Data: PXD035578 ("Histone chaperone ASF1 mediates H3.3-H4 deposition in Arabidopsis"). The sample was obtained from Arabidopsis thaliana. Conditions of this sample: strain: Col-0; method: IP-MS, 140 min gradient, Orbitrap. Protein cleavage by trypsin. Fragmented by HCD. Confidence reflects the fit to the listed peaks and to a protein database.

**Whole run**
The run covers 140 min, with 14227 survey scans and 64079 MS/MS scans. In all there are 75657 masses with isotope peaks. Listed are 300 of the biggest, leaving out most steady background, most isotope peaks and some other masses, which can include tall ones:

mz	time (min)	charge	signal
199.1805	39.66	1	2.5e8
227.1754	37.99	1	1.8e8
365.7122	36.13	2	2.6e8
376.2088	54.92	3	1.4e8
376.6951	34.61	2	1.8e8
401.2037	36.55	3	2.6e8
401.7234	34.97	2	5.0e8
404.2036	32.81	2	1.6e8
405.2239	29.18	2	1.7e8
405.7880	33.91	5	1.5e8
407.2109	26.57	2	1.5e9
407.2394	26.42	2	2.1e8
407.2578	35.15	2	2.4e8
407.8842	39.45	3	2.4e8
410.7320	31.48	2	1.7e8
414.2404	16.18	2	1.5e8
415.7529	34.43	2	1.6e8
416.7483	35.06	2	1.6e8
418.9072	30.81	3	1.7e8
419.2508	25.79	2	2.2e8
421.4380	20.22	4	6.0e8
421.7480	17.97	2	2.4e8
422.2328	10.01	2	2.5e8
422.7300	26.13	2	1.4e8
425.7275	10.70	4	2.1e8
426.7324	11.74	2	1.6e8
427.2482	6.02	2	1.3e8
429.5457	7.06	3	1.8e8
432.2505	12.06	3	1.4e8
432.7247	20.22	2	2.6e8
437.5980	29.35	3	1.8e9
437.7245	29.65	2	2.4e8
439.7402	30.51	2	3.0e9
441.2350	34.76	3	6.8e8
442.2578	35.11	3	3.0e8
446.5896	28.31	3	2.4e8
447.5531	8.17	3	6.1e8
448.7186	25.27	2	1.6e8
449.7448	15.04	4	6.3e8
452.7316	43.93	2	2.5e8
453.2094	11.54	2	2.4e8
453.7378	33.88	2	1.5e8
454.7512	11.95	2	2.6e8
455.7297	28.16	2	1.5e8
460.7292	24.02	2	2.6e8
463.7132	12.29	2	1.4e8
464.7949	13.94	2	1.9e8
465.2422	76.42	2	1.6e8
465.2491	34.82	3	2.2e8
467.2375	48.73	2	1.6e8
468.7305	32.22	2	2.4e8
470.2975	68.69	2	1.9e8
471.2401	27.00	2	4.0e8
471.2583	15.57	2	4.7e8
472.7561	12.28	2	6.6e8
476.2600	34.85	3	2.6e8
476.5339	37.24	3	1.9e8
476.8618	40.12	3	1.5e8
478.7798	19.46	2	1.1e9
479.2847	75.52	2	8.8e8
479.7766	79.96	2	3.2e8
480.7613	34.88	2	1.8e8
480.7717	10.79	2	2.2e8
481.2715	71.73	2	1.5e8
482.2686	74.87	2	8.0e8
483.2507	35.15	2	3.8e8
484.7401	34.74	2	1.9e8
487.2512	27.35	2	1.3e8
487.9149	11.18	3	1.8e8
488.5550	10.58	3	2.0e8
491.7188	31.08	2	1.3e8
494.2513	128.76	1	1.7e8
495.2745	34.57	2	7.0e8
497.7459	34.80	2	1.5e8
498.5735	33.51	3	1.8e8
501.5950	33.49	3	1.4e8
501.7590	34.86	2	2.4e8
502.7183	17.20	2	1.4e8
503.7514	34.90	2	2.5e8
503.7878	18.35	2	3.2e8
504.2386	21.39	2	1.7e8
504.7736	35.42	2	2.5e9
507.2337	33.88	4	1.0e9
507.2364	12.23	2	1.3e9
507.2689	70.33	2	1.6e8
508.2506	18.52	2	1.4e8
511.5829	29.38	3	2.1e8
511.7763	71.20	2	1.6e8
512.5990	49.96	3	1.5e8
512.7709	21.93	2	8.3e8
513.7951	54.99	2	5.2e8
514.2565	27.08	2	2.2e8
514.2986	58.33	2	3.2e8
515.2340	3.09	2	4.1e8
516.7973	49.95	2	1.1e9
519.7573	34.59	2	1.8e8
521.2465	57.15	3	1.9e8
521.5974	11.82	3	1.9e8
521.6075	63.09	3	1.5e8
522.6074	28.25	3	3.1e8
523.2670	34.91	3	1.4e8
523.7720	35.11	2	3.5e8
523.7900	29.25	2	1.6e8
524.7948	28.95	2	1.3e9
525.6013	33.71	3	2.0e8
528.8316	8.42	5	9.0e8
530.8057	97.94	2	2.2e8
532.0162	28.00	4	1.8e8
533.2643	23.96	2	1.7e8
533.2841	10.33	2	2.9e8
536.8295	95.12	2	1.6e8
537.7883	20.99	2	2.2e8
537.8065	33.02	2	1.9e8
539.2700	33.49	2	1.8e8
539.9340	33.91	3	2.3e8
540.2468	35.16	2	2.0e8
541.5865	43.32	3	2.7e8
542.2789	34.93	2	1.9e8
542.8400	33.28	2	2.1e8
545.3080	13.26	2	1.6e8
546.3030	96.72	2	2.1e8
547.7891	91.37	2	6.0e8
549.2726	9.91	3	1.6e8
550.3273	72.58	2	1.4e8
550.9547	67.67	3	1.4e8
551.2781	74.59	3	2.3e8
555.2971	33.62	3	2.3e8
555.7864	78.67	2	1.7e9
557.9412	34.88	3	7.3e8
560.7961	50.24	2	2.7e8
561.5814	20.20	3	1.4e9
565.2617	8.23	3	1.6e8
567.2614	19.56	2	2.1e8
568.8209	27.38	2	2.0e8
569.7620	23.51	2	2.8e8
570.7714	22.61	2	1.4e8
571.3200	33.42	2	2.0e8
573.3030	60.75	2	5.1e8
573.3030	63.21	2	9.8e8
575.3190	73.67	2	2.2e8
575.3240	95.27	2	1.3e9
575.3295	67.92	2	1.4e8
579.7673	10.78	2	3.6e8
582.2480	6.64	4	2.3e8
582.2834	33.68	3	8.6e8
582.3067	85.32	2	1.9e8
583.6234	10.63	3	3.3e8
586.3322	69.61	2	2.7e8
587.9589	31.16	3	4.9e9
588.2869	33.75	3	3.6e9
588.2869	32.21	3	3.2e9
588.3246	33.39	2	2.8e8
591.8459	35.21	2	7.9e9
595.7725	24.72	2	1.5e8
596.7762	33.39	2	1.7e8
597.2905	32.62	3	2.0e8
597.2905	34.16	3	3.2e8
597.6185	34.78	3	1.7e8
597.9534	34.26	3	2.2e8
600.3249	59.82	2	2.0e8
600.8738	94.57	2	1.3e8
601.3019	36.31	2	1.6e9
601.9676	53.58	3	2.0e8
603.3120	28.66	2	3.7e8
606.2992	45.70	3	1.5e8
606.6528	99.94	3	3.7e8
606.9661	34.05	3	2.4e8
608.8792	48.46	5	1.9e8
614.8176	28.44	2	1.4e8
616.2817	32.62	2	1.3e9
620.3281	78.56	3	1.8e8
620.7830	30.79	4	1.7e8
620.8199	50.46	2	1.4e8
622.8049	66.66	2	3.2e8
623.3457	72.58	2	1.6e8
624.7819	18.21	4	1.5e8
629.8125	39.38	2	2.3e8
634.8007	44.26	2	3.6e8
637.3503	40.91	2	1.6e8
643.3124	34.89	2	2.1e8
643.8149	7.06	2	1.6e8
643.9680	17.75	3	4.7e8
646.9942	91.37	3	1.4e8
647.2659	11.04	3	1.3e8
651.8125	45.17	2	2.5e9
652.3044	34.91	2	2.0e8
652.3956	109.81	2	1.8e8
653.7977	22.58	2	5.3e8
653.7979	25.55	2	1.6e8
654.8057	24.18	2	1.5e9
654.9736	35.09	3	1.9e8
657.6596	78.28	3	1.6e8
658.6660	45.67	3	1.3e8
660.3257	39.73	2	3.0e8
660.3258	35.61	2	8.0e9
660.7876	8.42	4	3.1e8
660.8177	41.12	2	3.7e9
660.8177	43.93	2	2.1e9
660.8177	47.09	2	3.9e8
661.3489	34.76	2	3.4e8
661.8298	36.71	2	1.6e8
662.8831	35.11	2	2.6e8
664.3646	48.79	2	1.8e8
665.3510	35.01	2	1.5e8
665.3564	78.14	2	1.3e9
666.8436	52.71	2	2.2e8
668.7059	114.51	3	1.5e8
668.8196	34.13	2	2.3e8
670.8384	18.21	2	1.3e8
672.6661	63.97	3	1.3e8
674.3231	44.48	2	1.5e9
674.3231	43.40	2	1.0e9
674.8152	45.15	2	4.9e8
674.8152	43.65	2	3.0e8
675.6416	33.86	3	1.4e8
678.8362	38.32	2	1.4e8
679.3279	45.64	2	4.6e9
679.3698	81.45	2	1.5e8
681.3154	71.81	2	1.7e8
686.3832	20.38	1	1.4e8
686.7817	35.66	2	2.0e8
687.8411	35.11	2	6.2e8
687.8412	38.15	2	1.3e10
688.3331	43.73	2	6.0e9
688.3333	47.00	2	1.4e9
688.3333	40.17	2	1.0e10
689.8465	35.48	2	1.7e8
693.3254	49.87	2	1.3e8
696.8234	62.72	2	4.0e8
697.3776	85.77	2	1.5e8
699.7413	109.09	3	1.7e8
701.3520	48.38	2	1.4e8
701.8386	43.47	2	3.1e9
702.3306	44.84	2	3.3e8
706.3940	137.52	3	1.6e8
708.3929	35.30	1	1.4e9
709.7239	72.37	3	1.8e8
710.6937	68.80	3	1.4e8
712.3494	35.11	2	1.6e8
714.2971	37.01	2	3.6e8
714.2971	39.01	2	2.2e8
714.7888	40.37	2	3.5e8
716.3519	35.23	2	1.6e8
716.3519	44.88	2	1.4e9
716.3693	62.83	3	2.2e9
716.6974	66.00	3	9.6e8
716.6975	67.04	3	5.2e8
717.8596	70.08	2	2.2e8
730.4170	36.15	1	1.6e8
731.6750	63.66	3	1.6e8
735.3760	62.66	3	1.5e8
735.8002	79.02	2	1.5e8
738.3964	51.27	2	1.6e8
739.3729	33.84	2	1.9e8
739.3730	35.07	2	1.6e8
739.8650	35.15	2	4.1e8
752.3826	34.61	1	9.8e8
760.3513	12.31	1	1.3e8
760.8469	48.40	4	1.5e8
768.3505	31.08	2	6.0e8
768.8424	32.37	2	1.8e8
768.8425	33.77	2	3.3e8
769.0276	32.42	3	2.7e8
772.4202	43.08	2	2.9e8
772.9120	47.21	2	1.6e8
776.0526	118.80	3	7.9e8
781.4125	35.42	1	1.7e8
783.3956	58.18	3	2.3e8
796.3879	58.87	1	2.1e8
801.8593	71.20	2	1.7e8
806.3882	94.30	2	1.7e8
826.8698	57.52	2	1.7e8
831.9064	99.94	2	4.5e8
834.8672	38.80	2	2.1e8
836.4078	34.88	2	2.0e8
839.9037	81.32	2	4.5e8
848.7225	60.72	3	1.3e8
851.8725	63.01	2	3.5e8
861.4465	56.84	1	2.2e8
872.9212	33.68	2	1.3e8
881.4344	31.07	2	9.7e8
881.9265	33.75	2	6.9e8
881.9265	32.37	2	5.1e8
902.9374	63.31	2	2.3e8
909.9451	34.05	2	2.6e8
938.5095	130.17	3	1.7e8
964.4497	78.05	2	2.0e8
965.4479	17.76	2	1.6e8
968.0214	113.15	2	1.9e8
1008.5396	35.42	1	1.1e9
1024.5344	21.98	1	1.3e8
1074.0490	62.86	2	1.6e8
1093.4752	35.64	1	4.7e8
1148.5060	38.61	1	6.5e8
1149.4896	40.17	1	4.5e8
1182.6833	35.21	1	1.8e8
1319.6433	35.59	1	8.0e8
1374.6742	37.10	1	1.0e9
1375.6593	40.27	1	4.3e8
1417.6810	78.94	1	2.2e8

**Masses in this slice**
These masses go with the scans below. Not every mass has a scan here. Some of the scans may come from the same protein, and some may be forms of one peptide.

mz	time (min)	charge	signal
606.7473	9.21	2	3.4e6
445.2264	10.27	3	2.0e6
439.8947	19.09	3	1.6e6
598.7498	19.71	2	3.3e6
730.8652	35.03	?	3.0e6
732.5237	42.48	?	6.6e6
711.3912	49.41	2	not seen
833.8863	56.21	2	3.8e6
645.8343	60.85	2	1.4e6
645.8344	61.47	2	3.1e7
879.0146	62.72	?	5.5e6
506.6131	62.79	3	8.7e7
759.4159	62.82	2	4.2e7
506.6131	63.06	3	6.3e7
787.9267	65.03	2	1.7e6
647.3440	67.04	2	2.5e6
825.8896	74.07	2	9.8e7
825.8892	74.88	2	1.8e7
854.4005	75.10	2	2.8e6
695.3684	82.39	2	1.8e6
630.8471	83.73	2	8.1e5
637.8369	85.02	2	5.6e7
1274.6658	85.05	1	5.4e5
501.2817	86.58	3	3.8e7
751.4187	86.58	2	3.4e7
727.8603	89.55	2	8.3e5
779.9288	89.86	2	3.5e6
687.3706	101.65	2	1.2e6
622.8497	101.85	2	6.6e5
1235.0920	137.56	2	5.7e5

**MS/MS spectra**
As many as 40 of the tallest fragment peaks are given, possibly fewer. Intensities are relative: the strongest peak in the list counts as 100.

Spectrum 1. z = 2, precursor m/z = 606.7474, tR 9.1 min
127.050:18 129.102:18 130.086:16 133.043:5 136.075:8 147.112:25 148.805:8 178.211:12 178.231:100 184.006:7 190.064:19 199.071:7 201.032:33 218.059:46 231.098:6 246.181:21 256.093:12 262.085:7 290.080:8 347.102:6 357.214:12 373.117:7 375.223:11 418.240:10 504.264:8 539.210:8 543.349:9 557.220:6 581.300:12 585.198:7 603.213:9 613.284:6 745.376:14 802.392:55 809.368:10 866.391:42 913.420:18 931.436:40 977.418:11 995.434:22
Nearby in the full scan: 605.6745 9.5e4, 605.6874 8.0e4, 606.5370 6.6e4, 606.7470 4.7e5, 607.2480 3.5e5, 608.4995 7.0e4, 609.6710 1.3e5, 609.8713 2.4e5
Potential peptides:
1) GC[Carbamidomethyl]EGGM[Oxidation]TEEVK (99%)
Protein: PWWP domain-containing protein 3 (PDP3, Q9FNE4)
Peak annotations: y8-CH4SO = 802.392 | b2 = 218.059 | y8 = 866.391 | y9-CH4SO = 931.436 | y1 = 147.112 | y9 = 995.434 | y2 = 246.181 | a2 = 190.064 | y1-H2O = 129.102 | y1-NH3 = 130.086 | y7-CH4SO = 745.376 | y3-H2O = 357.214 | y3 = 375.223 | y9-H2O = 977.418 | y7 = 809.368 | y4 = 504.264 | internal GGM[Oxidation] = 262.085 | b3 = 347.102 | imm. C(cam) = 133.043

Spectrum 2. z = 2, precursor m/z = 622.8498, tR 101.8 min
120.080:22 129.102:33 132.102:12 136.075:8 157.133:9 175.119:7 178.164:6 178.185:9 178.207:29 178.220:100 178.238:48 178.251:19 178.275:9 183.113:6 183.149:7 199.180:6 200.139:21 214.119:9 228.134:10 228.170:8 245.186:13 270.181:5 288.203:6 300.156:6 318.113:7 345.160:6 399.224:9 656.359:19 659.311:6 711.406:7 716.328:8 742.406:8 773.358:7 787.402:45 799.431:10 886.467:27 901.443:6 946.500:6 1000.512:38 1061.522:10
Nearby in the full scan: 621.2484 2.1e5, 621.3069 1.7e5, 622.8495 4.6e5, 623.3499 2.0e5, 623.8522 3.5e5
Potential peptides:
1) VKLEGEMVNLL (99%)
Protein: PWWP domain-containing protein 3 (PDP3, Q9FNE4)
Peak annotations: b7 = 787.402 | b9 = 1000.512 | b8 = 886.467 | b6 = 656.359 | y2 = 245.186 | y1 = 132.102 | b2 = 228.170 | internal GEM = 318.113 | internal MVN = 345.160 | internal LEG = 300.156

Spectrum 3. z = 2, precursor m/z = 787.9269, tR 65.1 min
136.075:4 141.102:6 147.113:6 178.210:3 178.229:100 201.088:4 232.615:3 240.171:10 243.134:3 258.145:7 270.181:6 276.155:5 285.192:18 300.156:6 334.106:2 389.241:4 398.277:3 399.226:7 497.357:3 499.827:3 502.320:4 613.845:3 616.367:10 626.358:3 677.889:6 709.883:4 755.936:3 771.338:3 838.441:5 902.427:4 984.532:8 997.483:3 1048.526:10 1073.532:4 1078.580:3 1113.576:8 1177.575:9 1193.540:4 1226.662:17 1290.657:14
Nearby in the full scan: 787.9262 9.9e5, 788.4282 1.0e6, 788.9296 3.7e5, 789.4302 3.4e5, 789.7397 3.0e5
Potential peptides:
1) [Carbamidomethyl]-VKLEGEM[Oxidation]VNLLEK (85%)
2) other (15%)
Protein: PWWP domain-containing protein 3 (PDP3, Q9FNE4)
Peak annotations: b2 = 285.192 | y11-CH4SO = 1226.662 | y11 = 1290.657 | y5 = 616.367 | y9 = 1048.526 | y10 = 1177.575 | y9-CH4SO = 984.532 | y10-CH4SO = 1113.576 | y2-H2O = 258.145 | internal LEG = 300.156 | y1 = 147.113 | y2 = 276.155 | y4 = 502.320 | y3 = 389.241 | b9 = 1073.532 | y12 2+ = 709.883 | b3 = 398.277 | internal GEM[Oxidation] = 334.106

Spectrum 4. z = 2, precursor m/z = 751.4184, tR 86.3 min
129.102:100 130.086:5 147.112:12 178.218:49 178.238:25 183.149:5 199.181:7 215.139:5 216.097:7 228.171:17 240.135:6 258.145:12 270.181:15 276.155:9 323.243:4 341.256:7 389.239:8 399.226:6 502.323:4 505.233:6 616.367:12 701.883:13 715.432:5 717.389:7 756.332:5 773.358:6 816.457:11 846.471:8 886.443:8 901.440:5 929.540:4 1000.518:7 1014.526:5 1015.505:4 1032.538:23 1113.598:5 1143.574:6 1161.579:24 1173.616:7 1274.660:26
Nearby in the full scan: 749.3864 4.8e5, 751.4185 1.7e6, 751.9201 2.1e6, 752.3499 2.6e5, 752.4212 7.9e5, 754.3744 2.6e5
Relative to scan 3, the neutral mass is about 73.02 Da lighter. Shared peaks include that scan's y1, y2, y3, y4 and y5. Shifted by that mass: scan 3's b9 to 1000.518.
Potential peptides:
1) VKLEGEMVNLLEK (99%)
Protein: PWWP domain-containing protein 3 (PDP3, Q9FNE4)
Peak annotations: y1-H2O = 129.102 | y11 = 1274.660 | y10 = 1161.579 | y9 = 1032.538 | b2 = 228.171 | y12 2+ = 701.883 | y1 = 147.112 | y5 = 616.367 | y2-H2O = 258.145 | y2 = 276.155 | y7 = 846.471 | y3 = 389.239 | b9 = 1000.518 | b3 = 341.256 | y10-H2O = 1143.574 | y6 = 715.432 | y9-H2O = 1014.526 | y1-NH3 = 130.086 | b10 = 1113.598 | b3-H2O = 323.243 | y4 = 502.323 | y9-NH3 = 1015.505

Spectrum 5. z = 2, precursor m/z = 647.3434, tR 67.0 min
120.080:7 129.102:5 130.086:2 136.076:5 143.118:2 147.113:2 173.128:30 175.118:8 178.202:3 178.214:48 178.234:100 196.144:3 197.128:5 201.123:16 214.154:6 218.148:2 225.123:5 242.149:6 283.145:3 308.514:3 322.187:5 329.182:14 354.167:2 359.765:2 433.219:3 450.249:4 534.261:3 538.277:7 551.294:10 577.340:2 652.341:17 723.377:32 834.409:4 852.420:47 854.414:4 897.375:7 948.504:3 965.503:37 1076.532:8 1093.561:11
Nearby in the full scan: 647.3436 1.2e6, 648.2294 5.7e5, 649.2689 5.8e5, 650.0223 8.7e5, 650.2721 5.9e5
Potential peptides:
1) SLQLEATTQFR (99%)
Protein: Importin subunit alpha-2 (IMPA2, F4JL11)
Peak annotations: y7 = 852.420 | y8 = 965.503 | y6 = 723.377 | a2 = 173.128 | y5 = 652.341 | b2 = 201.123 | b3 = 329.182 | y9 = 1093.561 | y4 = 551.294 | y9-NH3 = 1076.532 | y1 = 175.118 | imm. F = 120.080 | y9-H2O 2+ = 538.277 | internal LQ-CO = 214.154 | internal LQ = 242.149 | y2 = 322.187 | y3 = 450.249 | y7-H2O = 834.409 | y3-NH3 = 433.219 | y4-NH3 = 534.261

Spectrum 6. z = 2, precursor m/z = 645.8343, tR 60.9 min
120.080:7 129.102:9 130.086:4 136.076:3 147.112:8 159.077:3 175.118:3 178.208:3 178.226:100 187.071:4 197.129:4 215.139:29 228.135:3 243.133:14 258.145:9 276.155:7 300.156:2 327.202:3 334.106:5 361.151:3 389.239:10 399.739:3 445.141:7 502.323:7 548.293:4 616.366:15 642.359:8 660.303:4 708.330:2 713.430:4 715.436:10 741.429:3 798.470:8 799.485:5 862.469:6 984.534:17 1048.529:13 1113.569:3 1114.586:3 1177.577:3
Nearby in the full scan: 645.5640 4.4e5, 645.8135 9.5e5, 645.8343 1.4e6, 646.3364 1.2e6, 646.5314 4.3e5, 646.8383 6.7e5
Compared with scan 3, the neutral mass is about 284.19 Da lighter. Recurring here: scan 3's y1, y2, y3, y4, y5, y9 and y10.
Potential peptides:
1) LEGEM[Oxidation]VNLLEK (99%)
Protein: PWWP domain-containing protein 3 (PDP3, Q9FNE4)
Peak annotations: a2 = 215.139 | y9-CH4SO = 984.534 | y5 = 616.366 | b2 = 243.133 | y9 = 1048.529 | y3 = 389.239 | y6 = 715.436 | y2-H2O = 258.145 | y1-H2O = 129.102 | y7-CH4SO = 798.470 | y1 = 147.112 | y4 = 502.323 | y2 = 276.155 | y7 = 862.469 | internal GEM[Oxidation] = 334.106 | y1-NH3 = 130.086 | y10 = 1177.577 | internal VNL = 327.202 | internal M[Oxidation]VN = 361.151 | b3 = 300.156

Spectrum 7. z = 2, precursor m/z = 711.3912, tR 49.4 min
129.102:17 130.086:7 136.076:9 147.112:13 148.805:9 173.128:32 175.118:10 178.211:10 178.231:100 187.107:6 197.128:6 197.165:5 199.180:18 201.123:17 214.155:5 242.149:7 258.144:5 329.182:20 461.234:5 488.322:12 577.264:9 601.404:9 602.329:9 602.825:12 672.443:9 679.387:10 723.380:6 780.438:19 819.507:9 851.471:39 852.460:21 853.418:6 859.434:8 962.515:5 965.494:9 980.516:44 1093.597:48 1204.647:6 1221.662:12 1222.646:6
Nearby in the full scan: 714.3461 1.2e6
Compared with scan 5, this peptide measures about 128.10 Da heavier. The peaks in common include scan 5's b2 and b3. Shifted by that mass: that scan's y4 to 679.387 (y5 here), y5 to 780.438 (y6 here), y6 to 851.471 (y7 here), y7 to 980.516 (y8 here), y8 to 1093.597 (y9 here).
Potential peptides:
1) SLQLEATTQFRK (99%)
Protein: Importin subunit alpha-2 (IMPA2, F4JL11)
Peak annotations: y9 = 1093.597 | y8 = 980.516 | y7 = 851.471 | a2 = 173.128 | b3 = 329.182 | y6 = 780.438 | b2 = 201.123 | y1-H2O = 129.102 | y1 = 147.112 | y10-NH3 2+ = 602.825 | y10 = 1221.662 | y5 = 679.387 | y10-H2O 2+ = 602.329 | internal LQ = 242.149 | y1-NH3 = 130.086 | y10-NH3 = 1204.647 | y8-H2O = 962.515 | internal LQ-CO = 214.155

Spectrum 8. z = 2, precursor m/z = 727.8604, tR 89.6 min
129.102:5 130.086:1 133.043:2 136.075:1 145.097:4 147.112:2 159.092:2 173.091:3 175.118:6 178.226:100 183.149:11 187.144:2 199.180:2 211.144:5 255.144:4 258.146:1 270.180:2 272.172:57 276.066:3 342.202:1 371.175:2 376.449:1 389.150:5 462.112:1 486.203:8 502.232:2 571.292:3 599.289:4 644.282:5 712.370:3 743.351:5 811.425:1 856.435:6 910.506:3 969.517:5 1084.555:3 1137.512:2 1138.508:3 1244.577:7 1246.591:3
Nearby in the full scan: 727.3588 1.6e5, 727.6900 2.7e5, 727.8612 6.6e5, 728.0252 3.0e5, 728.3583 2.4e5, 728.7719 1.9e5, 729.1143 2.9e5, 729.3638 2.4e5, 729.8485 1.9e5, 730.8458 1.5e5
Potential peptides:
1) PLC[Carbamidomethyl]DLLVC[Carbamidomethyl]PDPR (99%)
Protein: Importin subunit alpha-2 (IMPA2, F4JL11) (or a close relative)
Peak annotations: y2 = 272.172 | a2 = 183.149 | b4 = 486.203 | y10 = 1244.577 | y1 = 175.118 | y7 = 856.435 | y8 = 969.517 | y6 = 743.351 | y5 = 644.282 | b2 = 211.144 | internal LC[Carbamidomethyl]D = 389.150 | y2-NH3 = 255.144 | b5 = 599.289 | y9 = 1084.555 | internal C[Carbamidomethyl]D = 276.066 | a5 = 571.292 | b6 = 712.370 | imm. C(cam) = 133.043 | internal LC[Carbamidomethyl]DL = 502.232 | b3 = 371.175 | internal DLL = 342.202

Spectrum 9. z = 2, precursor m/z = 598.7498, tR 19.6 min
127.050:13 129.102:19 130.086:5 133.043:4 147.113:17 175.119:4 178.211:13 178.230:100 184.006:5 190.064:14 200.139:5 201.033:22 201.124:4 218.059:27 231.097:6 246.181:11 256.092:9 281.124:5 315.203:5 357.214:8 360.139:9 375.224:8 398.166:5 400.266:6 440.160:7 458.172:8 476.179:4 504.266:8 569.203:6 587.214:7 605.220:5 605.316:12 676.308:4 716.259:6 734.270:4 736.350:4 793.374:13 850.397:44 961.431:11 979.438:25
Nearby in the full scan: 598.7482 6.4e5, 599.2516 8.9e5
Against scan 1, the neutral mass is about 16.00 Da lighter. The peaks in common include scan 1's b2, y1, y2, y3 and y4. Moved by the same mass: scan 1's y7 to 793.374, y8 to 850.397, y9 to 979.438.
Potential peptides:
1) GC[Carbamidomethyl]EGGMTEEVK (99%)
Protein: PWWP domain-containing protein 3 (PDP3, Q9FNE4)
Peak annotations: y8 = 850.397 | b2 = 218.059 | y9 = 979.438 | y1-H2O = 129.102 | y1 = 147.113 | a2 = 190.064 | y7 = 793.374 | y5 = 605.316 | y2 = 246.181 | y9-H2O = 961.431 | internal TEE = 360.139 | y3-H2O = 357.214 | y3 = 375.224 | y4 = 504.266 | internal TE = 231.097 | y1-NH3 = 130.086 | imm. C(cam) = 133.043 | y6 = 736.350

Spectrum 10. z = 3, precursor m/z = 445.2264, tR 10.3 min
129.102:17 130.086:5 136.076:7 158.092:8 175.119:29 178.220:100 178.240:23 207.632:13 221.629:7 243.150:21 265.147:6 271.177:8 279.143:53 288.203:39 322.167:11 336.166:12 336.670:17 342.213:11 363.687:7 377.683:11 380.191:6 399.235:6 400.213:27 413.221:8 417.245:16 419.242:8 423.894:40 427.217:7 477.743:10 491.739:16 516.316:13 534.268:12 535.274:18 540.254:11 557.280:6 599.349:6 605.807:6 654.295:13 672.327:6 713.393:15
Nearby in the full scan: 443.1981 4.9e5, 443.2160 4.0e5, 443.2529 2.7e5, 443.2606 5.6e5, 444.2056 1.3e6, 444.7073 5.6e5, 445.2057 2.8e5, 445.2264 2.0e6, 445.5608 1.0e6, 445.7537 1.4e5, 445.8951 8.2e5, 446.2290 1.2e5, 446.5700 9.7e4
Potential peptides:
1) RREDNM[Oxidation]VEIR (99%)
Protein: Importin subunit alpha-2 (IMPA2, F4JL11) (or a close relative)
Peak annotations: b4 2+ = 279.143 | prec-CH4SO 3+ = 423.894 | y2 = 288.203 | y1 = 175.119 | y3 = 417.245 | y6-CH4SO = 713.393 | b5-NH3 = 654.295 | y4 = 516.316 | b5 2+ = 336.166 | b4-NH3 = 540.254 | y1-NH3 = 158.092 | y2-NH3 = 271.177 | b3 2+ = 221.629 | y3-H2O = 399.235 | y5-CH4SO = 599.349 | b4 = 557.280 | y6-H2O 2+ = 380.191

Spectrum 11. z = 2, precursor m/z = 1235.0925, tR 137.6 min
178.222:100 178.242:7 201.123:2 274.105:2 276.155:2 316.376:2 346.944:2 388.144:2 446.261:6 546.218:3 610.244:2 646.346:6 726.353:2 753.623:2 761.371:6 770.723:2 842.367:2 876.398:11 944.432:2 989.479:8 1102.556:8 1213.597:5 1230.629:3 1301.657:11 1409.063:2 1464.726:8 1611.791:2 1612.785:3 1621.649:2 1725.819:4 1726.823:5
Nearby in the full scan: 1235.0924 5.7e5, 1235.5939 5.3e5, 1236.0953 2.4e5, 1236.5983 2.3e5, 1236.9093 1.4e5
Potential peptides:
1) VTGNTGDVNFYAQLIDDAEGLEK (99%)
Protein: Importin subunit alpha-2 (IMPA2, F4JL11)
Peak annotations: y12 = 1301.657 | y8 = 876.398 | y10 = 1102.556 | y9 = 989.479 | y13 = 1464.726 | y4 = 446.261 | y6 = 646.346 | y7 = 761.371 | y15 iso1 = 1726.823 | y11-NH3 = 1213.597 | y15 = 1725.819 | y14 iso1 = 1612.785 | y11 = 1230.629 | b8-H2O = 726.353 | y14 = 1611.791 | y2 = 276.155 | internal TGD = 274.105 | internal NTGD = 388.144 | b2 = 201.123

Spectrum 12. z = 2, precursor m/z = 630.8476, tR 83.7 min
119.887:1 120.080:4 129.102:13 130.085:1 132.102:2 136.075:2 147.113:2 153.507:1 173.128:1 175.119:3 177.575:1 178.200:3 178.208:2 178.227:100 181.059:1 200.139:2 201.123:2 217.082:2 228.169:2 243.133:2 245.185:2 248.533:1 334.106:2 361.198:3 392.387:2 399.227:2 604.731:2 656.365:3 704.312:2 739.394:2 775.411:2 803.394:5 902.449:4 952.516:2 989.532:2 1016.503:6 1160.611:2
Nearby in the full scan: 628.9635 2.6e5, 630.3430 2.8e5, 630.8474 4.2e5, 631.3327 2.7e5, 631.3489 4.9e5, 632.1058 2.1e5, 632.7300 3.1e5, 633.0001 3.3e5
Compared with scan 2, this peptide measures about 16.00 Da heavier. Recurring here: scan 2's b2, b6, y1 and y2. Moved by the same mass: scan 2's b7 to 803.394, b9 to 1016.503.
Potential peptides:
1) VKLEGEM[Oxidation]VNLL (90%)
Protein: PWWP domain-containing protein 3 (PDP3, Q9FNE4)
Peak annotations: b9 = 1016.503 | b7 = 803.394 | b6 = 656.365 | b2 = 228.169 | b7-CH4SO = 739.394 | y2 = 245.185 | y1 = 132.102

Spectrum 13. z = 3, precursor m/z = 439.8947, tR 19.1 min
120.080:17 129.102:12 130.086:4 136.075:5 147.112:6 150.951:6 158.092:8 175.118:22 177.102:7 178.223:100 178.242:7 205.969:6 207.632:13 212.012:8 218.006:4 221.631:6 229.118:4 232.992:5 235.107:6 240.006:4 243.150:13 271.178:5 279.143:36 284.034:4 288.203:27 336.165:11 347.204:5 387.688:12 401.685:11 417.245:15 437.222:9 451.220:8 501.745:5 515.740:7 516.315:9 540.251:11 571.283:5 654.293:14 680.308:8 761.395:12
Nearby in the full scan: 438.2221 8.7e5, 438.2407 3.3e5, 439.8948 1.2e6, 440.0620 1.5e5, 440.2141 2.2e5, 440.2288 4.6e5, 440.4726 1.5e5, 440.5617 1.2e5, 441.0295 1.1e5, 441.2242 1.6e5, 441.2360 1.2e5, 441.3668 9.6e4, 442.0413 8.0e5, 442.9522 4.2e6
Against scan 10, the neutral mass is about 16.00 Da lighter. The peaks in common include that scan's b3 2+, b4 2+, b5 2+, y1, y2, y3 and y4.
Potential peptides:
1) RREDNMVEIR (99%)
Protein: Importin subunit alpha-2 (IMPA2, F4JL11) (or a close relative)
Peak annotations: b4 2+ = 279.143 | y2 = 288.203 | y1 = 175.118 | y3 = 417.245 | b5-NH3 = 654.293 | y6 = 761.395 | b4-NH3 = 540.251 | b6 2+ = 401.685 | b5 2+ = 336.165 | y4 = 516.315 | b7 2+ = 451.220 | y1-NH3 = 158.092 | b8 2+ = 515.740 | b3 2+ = 221.631 | y2-NH3 = 271.178 | internal VE = 229.118

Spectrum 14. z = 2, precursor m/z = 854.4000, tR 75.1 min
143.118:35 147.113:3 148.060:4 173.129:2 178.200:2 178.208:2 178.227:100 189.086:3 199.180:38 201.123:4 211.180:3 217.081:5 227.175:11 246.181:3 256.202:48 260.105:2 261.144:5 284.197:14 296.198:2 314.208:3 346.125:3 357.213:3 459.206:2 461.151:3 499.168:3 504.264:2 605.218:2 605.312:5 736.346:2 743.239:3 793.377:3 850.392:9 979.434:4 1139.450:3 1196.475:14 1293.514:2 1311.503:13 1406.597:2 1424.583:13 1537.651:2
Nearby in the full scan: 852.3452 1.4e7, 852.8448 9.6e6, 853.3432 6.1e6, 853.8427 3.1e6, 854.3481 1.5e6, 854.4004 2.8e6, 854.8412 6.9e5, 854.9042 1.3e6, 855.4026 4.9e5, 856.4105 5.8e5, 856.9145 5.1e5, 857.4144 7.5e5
Relative to scan 9, this peptide measures about 511.30 Da heavier. Shared peaks include scan 9's y1, y2, y4, y5, y6, y7, y8 and y9.
Potential peptides:
1) [Carbamidomethyl]-LLLDGC[Carbamidomethyl]EGGMTEEVK (65%)
2) other (35%)
Protein: PWWP domain-containing protein 3 (PDP3, Q9FNE4), if the peptide is right
Peak annotations: a2 = 256.202 | internal LL-CO = 199.180 | a1 = 143.118 | b2 = 284.197 | y11 = 1196.475 | y12 = 1311.503 | y13 = 1424.583 | internal LL = 227.175 | y8 = 850.392 | y5 = 605.312 | y9 = 979.434 | y10 = 1139.450 | y7 = 793.377 | y3-H2O = 357.213 | y2 = 246.181 | y1 = 147.113 | y12-H2O = 1293.514 | y4 = 504.264 | y6 = 736.346 | y14 = 1537.651 | internal TEEV = 459.206 | y13-H2O = 1406.597

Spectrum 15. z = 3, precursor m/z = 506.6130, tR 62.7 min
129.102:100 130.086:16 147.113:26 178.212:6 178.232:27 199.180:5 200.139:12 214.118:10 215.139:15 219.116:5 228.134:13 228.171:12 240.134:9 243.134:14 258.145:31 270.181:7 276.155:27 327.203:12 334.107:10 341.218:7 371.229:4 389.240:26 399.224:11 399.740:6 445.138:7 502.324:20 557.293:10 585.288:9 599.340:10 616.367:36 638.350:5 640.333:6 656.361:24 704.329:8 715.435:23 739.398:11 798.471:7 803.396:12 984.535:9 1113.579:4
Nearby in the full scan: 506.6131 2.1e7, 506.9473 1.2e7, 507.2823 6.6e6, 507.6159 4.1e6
Compared with scan 3, the neutral mass is about 57.02 Da lighter. Shared peaks include that scan's y1, y2, y3, y4 and y5. Shifted by that mass: scan 3's b2 to 228.171.
Potential peptides:
1) VKLEGEM[Oxidation]VNLLEK (99%)
Protein: PWWP domain-containing protein 3 (PDP3, Q9FNE4)
Peak annotations: y1-H2O = 129.102 | y5 = 616.367 | y2-H2O = 258.145 | y2 = 276.155 | y1 = 147.113 | y3 = 389.240 | b6 = 656.361 | y6 = 715.435 | y4 = 502.324 | y1-NH3 = 130.086 | internal LE-CO = 215.139 | internal LE = 243.134 | internal NL = 228.134 | b7 = 803.396 | b2 = 228.171 | internal VNL = 327.203 | internal NL-CO = 200.139 | b7-CH4SO = 739.398 | internal GEM[Oxidation] = 334.107 | y5-NH3 = 599.340 | internal VN = 214.118 | y9-CH4SO = 984.535 | internal NLL = 341.218 | y7-CH4SO = 798.471 | b6-H2O = 638.350 | y10-CH4SO = 1113.579 | y3-H2O = 371.229

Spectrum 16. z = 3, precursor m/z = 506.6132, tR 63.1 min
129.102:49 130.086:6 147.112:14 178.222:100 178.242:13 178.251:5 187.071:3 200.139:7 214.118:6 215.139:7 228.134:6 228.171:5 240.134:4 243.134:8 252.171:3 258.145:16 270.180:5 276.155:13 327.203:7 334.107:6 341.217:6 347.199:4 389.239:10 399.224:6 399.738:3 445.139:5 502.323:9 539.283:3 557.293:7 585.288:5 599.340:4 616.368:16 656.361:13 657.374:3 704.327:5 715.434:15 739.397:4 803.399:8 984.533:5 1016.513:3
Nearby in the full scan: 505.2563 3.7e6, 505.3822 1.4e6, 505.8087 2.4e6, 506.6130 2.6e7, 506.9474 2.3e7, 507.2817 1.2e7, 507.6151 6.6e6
The same precursor as scan 15 and at about the same time. Shared peaks include that scan's b6, b7, y1, y2, y3, y4, y5 and y6.
Potential peptides:
1) VKLEGEM[Oxidation]VNLLEK (99%)
Protein: PWWP domain-containing protein 3 (PDP3, Q9FNE4)
Peak annotations: y1-H2O = 129.102 | y5 = 616.368 | y2-H2O = 258.145 | y6 = 715.434 | y1 = 147.112 | b6 = 656.361 | y2 = 276.155 | y3 = 389.239 | y4 = 502.323 | b7 = 803.399 | internal VNL = 327.203 | y1-NH3 = 130.086 | internal NLL = 341.217 | internal GEM[Oxidation] = 334.107 | y9-CH4SO = 984.533 | b2 = 228.171 | y5-NH3 = 599.340 | b7-CH4SO = 739.397 | b9 = 1016.513

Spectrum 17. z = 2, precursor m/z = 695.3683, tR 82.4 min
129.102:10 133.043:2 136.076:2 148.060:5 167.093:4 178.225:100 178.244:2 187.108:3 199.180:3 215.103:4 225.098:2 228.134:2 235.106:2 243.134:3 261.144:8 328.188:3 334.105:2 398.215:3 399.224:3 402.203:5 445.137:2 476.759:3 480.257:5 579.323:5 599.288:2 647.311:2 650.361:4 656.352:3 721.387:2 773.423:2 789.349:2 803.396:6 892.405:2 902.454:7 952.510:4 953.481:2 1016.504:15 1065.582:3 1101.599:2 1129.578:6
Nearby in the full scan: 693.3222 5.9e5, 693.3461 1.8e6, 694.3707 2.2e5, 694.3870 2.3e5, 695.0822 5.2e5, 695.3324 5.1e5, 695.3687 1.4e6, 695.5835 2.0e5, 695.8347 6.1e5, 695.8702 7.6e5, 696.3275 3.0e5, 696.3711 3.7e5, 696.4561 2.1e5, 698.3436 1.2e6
Compared with scan 15, the neutral mass is about 128.10 Da lighter. The peaks in common include that scan's b6 and b7. Moved by the same mass: scan 15's y2 to 148.060 (y1 here), y3 to 261.144 (y2 here).
Potential peptides:
1) VKLEGEM[Oxidation]VNLLE (99%)
Protein: PWWP domain-containing protein 3 (PDP3, Q9FNE4)
Peak annotations: b9 = 1016.504 | y2 = 261.144 | b8 = 902.454 | b7 = 803.396 | b10 = 1129.578 | y1 = 148.060 | b7 2+ = 402.203 | b9-CH4SO = 952.510 | y2-H2O = 243.134 | b6 = 656.352 | b10-CH4SO = 1065.582 | internal GEM[Oxidation] = 334.105 | a10 = 1101.599

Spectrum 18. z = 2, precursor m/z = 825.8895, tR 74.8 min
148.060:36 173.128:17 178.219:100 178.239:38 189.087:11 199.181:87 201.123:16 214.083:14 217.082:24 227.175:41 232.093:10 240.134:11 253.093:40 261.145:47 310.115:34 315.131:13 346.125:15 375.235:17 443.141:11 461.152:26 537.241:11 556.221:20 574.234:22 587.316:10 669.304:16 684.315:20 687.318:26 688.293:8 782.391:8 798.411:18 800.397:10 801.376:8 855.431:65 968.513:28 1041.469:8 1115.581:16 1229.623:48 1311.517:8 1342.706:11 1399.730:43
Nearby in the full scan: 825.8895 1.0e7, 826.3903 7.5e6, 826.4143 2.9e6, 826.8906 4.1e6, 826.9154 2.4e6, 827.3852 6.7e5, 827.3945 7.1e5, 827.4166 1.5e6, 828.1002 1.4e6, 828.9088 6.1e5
Potential peptides:
1) LLLDGC[Carbamidomethyl]EGGMTEEVK (60%)
2) other (40%)
Protein: PWWP domain-containing protein 3 (PDP3, Q9FNE4), if the peptide is right
Peak annotations: a2 = 199.181 | b2 = 227.175 | b7 = 801.376 | y12 = 1311.517
Another precursor seems to contribute: DHGINFIGPNPDSIR (2+), giving b2 = 253.093 | b3 = 310.115 | y3 = 375.235 | b5 = 537.241 | y5 = 587.316 | b6 = 684.315 | y7 = 798.411 | y8 = 855.431 | y9 = 968.513 | y10 = 1115.581 | y11 = 1229.623 | y12 = 1342.706 | y13 = 1399.730

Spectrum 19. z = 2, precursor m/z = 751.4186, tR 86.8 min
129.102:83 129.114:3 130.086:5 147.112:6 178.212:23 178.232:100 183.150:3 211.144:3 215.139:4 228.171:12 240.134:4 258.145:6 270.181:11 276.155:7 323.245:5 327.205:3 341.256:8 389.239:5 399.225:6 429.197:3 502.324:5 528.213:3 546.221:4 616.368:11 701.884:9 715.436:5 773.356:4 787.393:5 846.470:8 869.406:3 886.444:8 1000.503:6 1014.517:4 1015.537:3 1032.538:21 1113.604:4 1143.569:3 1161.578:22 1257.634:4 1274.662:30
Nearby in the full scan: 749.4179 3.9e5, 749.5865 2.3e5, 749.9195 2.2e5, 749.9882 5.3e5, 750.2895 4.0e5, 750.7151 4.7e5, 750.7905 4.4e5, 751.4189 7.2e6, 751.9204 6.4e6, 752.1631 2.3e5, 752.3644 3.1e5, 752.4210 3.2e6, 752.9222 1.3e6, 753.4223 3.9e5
Same precursor as scan 4 and at about the same time. Shared peaks include that scan's y4, y5, y6, y7, y9, y10, y11 and y12 2+.
Potential peptides:
1) VKLEGEMVNLLEK (99%)
Protein: PWWP domain-containing protein 3 (PDP3, Q9FNE4)
Peak annotations: y1-H2O = 129.102 | y11 = 1274.662 | y10 = 1161.578 | y9 = 1032.538 | b2 = 228.171 | y5 = 616.368 | y12 2+ = 701.884 | y7 = 846.470 | b3 = 341.256 | y2 = 276.155 | y1 = 147.112 | y2-H2O = 258.145 | b9 = 1000.503 | b3-H2O = 323.245 | y3 = 389.239 | y6 = 715.436 | b7 = 787.393 | y4 = 502.324 | y1-NH3 = 130.086 | b10 = 1113.604 | y11-NH3 = 1257.634 | y9-H2O = 1014.517 | internal LEGE = 429.197 | y10-H2O = 1143.569 | b2-NH3 = 211.144 | internal VNL = 327.205

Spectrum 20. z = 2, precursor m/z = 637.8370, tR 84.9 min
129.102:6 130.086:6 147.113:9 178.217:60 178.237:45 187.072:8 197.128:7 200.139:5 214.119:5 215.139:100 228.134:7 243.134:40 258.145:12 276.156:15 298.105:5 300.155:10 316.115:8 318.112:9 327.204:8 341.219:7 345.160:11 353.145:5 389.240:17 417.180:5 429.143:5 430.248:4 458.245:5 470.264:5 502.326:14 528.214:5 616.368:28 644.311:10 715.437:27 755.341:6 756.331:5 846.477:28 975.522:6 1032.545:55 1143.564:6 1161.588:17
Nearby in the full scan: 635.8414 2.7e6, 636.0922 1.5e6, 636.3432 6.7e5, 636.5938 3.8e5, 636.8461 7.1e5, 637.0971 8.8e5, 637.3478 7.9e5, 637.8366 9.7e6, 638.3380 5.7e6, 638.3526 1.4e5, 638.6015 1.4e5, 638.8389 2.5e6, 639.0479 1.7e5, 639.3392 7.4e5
Compared with scan 6, this peptide measures about 15.99 Da lighter. Recurring here: scan 6's b2, b3, y1, y2, y3, y4, y5 and y6. Moved by the same mass: that scan's y7 to 846.477, y9 to 1032.545, y10 to 1161.588.
Potential peptides:
1) LEGEMVNLLEK (99%)
Protein: PWWP domain-containing protein 3 (PDP3, Q9FNE4)
Peak annotations: a2 = 215.139 | y9 = 1032.545 | b2 = 243.134 | y7 = 846.477 | y5 = 616.368 | y6 = 715.437 | y3 = 389.240 | y10 = 1161.588 | y2 = 276.156 | y4 = 502.326 | y2-H2O = 258.145 | internal MVN = 345.160 | b3 = 300.155 | y1 = 147.113 | internal GEM = 318.112 | internal VNL = 327.204 | internal EGE = 316.115 | internal EG = 187.072 | internal NL = 228.134 | internal NLL = 341.219 | y8 = 975.522 | y1-NH3 = 130.086 | y10-H2O = 1143.564 | y1-H2O = 129.102 | b7-H2O = 755.341 | internal EGE-H2O = 298.105 | internal MVNL = 458.245 | internal NLLE = 470.264 | internal NL-CO = 200.139 | internal GEMV = 417.180 | internal VN = 214.119 | b7-NH3 = 756.331

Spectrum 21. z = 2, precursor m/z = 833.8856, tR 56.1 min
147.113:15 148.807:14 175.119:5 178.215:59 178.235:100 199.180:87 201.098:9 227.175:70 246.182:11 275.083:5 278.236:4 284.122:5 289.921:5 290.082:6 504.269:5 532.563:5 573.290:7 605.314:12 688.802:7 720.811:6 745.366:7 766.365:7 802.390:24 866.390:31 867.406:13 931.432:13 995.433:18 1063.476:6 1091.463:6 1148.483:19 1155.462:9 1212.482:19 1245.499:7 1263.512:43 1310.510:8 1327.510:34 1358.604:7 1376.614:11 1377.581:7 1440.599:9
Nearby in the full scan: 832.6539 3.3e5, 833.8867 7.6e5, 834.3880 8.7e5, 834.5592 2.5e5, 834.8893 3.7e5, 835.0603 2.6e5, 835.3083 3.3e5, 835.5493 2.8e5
Against scan 1, the neutral mass is about 454.28 Da heavier. The peaks in common include that scan's y1, y2, y4, y8 and y9.
Potential peptides:
1) LLLDGC[Carbamidomethyl]EGGM[Oxidation]TEEVK (99%)
Protein: PWWP domain-containing protein 3 (PDP3, Q9FNE4)
Peak annotations: a2 = 199.180 | b2 = 227.175 | y12-CH4SO = 1263.512 | y12 = 1327.510 | y8 = 866.390 | y8-CH4SO = 802.390 | y11 = 1212.482 | y11-CH4SO = 1148.483 | y9 = 995.433 | y1 = 147.113 | y9-CH4SO = 931.432 | y5 = 605.314 | y2 = 246.182 | y10 = 1155.462 | y13 = 1440.599 | y13-CH4SO 2+ = 688.802 | y10-CH4SO = 1091.463 | internal C[Carbamidomethyl]E = 290.082 | y13 2+ = 720.811 | y4 = 504.269

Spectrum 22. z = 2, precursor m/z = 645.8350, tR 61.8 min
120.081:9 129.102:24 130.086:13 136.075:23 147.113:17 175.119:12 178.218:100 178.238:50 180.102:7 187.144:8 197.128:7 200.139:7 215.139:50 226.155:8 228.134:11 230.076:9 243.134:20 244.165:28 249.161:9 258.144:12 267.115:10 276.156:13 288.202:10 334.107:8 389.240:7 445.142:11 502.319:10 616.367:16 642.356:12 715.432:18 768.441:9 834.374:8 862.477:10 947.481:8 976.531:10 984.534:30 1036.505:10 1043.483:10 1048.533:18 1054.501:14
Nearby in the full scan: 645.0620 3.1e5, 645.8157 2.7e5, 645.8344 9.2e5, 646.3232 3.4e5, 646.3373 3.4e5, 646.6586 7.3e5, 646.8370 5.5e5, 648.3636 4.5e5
The same precursor as scan 6. Shared peaks include scan 6's y1, y2, y3, y4, y5, y6, y7 and y9.
Potential peptides:
1) LEGEM[Oxidation]VNLLEK (99%)
Protein: PWWP domain-containing protein 3 (PDP3, Q9FNE4)
Peak annotations: a2 = 215.139 | y9-CH4SO = 984.534 | y1-H2O = 129.102 | b2 = 243.134 | y6 = 715.432 | y9 = 1048.533 | y1 = 147.113 | y5 = 616.367 | y1-NH3 = 130.086 | y2 = 276.156 | y2-H2O = 258.144 | y4 = 502.319 | y7 = 862.477 | internal GEM[Oxidation] = 334.107 | y3 = 389.240

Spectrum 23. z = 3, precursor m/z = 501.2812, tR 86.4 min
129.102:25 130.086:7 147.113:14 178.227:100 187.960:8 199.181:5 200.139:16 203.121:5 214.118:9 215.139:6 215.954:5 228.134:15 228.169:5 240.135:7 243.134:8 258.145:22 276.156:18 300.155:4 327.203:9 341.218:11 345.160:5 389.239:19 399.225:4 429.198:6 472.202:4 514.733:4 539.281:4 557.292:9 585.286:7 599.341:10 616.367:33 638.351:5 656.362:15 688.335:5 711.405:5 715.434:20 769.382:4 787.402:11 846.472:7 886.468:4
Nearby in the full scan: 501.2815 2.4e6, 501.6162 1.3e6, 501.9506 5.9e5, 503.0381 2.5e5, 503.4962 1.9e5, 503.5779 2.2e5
Same neutral mass as scan 4, at another charge and at about the same time. The peaks in common include that scan's b2, y1, y2, y3, y5, y6 and y7.
Potential peptides:
1) VKLEGEMVNLLEK (99%)
Protein: PWWP domain-containing protein 3 (PDP3, Q9FNE4)
Peak annotations: y5 = 616.367 | y1-H2O = 129.102 | y2-H2O = 258.145 | y6 = 715.434 | y3 = 389.239 | y2 = 276.156 | internal NL-CO = 200.139 | internal NL = 228.134 | b6 = 656.362 | y1 = 147.113 | internal NLL = 341.218 | b7 = 787.402 | y5-NH3 = 599.341 | internal VN = 214.118 | internal VNL = 327.203 | internal LE = 243.134 | y7 = 846.472 | y1-NH3 = 130.086 | internal LE-CO = 215.139 | internal LEGE = 429.198 | b6-H2O = 638.351 | b2 = 228.169 | internal MVN = 345.160 | b8 = 886.468 | internal LEG = 300.155 | b7-H2O = 769.382

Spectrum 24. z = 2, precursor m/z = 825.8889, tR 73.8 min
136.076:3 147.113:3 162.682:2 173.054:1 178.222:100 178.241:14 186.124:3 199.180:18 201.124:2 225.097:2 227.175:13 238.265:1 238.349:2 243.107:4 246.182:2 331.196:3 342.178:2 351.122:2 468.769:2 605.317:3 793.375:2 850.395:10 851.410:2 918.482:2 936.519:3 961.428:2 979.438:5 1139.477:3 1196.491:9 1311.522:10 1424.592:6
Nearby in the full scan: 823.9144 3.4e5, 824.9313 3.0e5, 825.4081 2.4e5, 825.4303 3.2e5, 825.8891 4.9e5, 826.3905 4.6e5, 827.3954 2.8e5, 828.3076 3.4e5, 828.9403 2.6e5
Relative to scan 21, this peptide measures about 15.99 Da lighter. The peaks in common include scan 21's b2, y1, y2 and y5. Moved by the same mass: scan 21's y8 to 850.395, y9 to 979.438, y10 to 1139.477, y11 to 1196.491, y12 to 1311.522.
Potential peptides:
1) LLLDGC[Carbamidomethyl]EGGMTEEVK (99%)
Protein: PWWP domain-containing protein 3 (PDP3, Q9FNE4)
Peak annotations: a2 = 199.180 | b2 = 227.175 | y8 = 850.395 | y12 = 1311.522 | y11 = 1196.491 | y13 = 1424.592 | y9 = 979.438 | y5 = 605.317 | y1 = 147.113 | y10 = 1139.477 | y7 = 793.375 | y2 = 246.182 | y9-H2O = 961.428

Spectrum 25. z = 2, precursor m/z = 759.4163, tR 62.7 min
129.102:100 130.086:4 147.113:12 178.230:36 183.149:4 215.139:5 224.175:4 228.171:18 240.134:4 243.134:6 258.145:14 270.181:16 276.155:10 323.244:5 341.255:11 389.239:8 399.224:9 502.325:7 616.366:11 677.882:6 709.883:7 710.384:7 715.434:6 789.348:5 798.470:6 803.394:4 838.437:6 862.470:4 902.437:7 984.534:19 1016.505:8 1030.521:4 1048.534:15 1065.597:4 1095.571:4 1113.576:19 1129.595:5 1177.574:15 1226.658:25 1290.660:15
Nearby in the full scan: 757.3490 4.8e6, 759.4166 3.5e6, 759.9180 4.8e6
The same neutral mass as scan 16, at another charge and at about the same time. The peaks in common include scan 16's b7, b9, y1, y2, y3, y4, y5 and y6.
Potential peptides:
1) VKLEGEM[Oxidation]VNLLEK (99%)
Protein: PWWP domain-containing protein 3 (PDP3, Q9FNE4)
Peak annotations: y1-H2O = 129.102 | y11-CH4SO = 1226.658 | y9-CH4SO = 984.534 | y10-CH4SO = 1113.576 | b2 = 228.171 | y9 = 1048.534 | y11 = 1290.660 | y10 = 1177.574 | y2-H2O = 258.145 | y1 = 147.113 | y5 = 616.366 | b3 = 341.255 | y2 = 276.155 | b9 = 1016.505 | y3 = 389.239 | y12 2+ iso1 = 710.384 | y12 2+ = 709.883 | y4 = 502.325 | y12-CH4SO 2+ = 677.882 | y6 = 715.434 | y7-CH4SO = 798.470 | b3-H2O = 323.244 | b10 = 1129.595 | y1-NH3 = 130.086 | y9-H2O = 1030.521 | b10-CH4SO = 1065.597 | b7 = 803.394 | y7 = 862.470

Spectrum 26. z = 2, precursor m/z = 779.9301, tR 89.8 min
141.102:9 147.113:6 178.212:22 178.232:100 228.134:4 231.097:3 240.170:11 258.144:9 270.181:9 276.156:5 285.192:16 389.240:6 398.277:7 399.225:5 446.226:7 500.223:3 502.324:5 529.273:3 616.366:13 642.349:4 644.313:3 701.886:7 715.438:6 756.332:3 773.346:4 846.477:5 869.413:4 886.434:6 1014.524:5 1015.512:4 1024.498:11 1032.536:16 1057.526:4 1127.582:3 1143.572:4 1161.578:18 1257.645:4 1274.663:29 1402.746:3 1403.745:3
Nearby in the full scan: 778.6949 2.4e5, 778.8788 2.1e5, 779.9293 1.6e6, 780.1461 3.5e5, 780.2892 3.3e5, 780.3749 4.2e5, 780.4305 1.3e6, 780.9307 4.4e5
Compared with scan 19, this peptide measures about 57.02 Da heavier. Shared peaks include that scan's y4, y5, y6, y7, y9, y10, y11 and y12 2+. Moved by the same mass: scan 19's b2 to 285.192, b3 to 398.277, b9 to 1057.526.
Potential peptides:
1) [Carbamidomethyl]-VKLEGEMVNLLEK (85%)
2) other (15%)
Protein: PWWP domain-containing protein 3 (PDP3, Q9FNE4)
Peak annotations: y11 = 1274.663 | y10 = 1161.578 | y9 = 1032.536 | b2 = 285.192 | y5 = 616.366 | y2-H2O = 258.144 | y12 2+ = 701.886 | b3 = 398.277 | y1 = 147.113 | y3 = 389.240 | y6 = 715.438 | y2 = 276.156 | y4 = 502.324 | y7 = 846.477 | y9-H2O = 1014.524 | b9 = 1057.526 | y11-NH3 = 1257.645 | y9-NH3 = 1015.512 | b11 2+ = 642.349 | y10-H2O = 1143.572 | internal NL = 228.134 | y12 iso1 = 1403.745 | b9 2+ = 529.273 | y12 = 1402.746

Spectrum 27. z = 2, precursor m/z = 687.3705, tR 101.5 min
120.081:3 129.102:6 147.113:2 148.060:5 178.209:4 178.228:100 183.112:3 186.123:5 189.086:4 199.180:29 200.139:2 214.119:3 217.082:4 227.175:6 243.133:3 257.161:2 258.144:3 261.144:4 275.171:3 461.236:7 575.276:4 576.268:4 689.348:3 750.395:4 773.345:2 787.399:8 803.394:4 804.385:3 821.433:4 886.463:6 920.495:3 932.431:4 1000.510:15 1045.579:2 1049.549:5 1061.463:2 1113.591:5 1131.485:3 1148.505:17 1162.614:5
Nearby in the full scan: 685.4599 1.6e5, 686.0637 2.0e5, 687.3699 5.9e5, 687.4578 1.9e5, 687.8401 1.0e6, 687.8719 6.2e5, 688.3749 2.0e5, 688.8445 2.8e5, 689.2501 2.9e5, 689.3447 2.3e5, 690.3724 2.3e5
Against scan 17, this peptide measures about 16.00 Da lighter. Shared peaks include that scan's y1 and y2. Moved by the same mass: that scan's b7 to 787.399, b8 to 886.463, b9 to 1000.510, b10 to 1113.591.
Potential peptides:
1) VKLEGEMVNLLE (90%)
Protein: PWWP domain-containing protein 3 (PDP3, Q9FNE4)
Peak annotations: b9 = 1000.510 | b7 = 787.399 | b8 = 886.463 | b10 = 1113.591 | y1 = 148.060 | y2 = 261.144 | y2-H2O = 243.133

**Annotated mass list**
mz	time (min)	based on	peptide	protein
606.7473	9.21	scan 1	GC[Carbamidomethyl]EGGM[Oxidation]TEEVK	PDP3
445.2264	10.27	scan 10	RREDNM[Oxidation]VEIR	IMPA2 (or a close relative)
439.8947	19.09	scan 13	RREDNMVEIR	IMPA2 (or a close relative)
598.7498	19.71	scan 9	GC[Carbamidomethyl]EGGMTEEVK	PDP3
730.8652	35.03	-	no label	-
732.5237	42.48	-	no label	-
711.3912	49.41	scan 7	SLQLEATTQFRK	IMPA2
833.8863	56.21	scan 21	LLLDGC[Carbamidomethyl]EGGM[Oxidation]TEEVK	PDP3
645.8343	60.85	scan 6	LEGEM[Oxidation]VNLLEK	PDP3
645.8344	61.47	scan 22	LEGEM[Oxidation]VNLLEK	PDP3
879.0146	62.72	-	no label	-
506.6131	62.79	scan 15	VKLEGEM[Oxidation]VNLLEK	PDP3
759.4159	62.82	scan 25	VKLEGEM[Oxidation]VNLLEK	PDP3
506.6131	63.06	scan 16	VKLEGEM[Oxidation]VNLLEK	PDP3
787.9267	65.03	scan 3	[Carbamidomethyl]-VKLEGEM[Oxidation]VNLLEK	PDP3
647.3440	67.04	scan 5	SLQLEATTQFR	IMPA2
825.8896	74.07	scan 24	LLLDGC[Carbamidomethyl]EGGMTEEVK	PDP3
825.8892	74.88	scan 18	LLLDGC[Carbamidomethyl]EGGMTEEVK (uncertain)	PDP3, if the peptide is right
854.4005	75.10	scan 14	[Carbamidomethyl]-LLLDGC[Carbamidomethyl]EGGMTEEVK (uncertain)	PDP3, if the peptide is right
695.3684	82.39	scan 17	VKLEGEM[Oxidation]VNLLE	PDP3
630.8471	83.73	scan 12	VKLEGEM[Oxidation]VNLL	PDP3
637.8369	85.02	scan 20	LEGEMVNLLEK	PDP3
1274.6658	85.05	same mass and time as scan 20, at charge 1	LEGEMVNLLEK	PDP3
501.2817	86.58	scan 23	VKLEGEMVNLLEK	PDP3
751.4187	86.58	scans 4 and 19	VKLEGEMVNLLEK	PDP3
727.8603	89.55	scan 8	PLC[Carbamidomethyl]DLLVC[Carbamidomethyl]PDPR	IMPA2 (or a close relative)
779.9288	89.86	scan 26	[Carbamidomethyl]-VKLEGEMVNLLEK	PDP3
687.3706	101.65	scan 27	VKLEGEMVNLLE	PDP3
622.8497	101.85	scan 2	VKLEGEMVNLL	PDP3
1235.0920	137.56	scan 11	VTGNTGDVNFYAQLIDDAEGLEK	IMPA2

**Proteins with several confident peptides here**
- Scans 1, 2, 3, 4, 6, 9, 12, 15, 16, 17, 19, 20, 21, 22, 23, 24, 25, 26 and 27: 6 peptides of PWWP domain-containing protein 3 (PDP3, Q9FNE4). These scans cover residues 974-1001 of its 1008 residues. Scans 14 and 18 may belong here too.
- Scans 5, 7, 8, 10, 11 and 13: 5 peptides of Importin subunit alpha-2 (IMPA2, F4JL11). These scans cover residues 28-37, 92-103, 421-432 and 453-475 of its 535 residues. 2 of the peptides could also come from a close relative.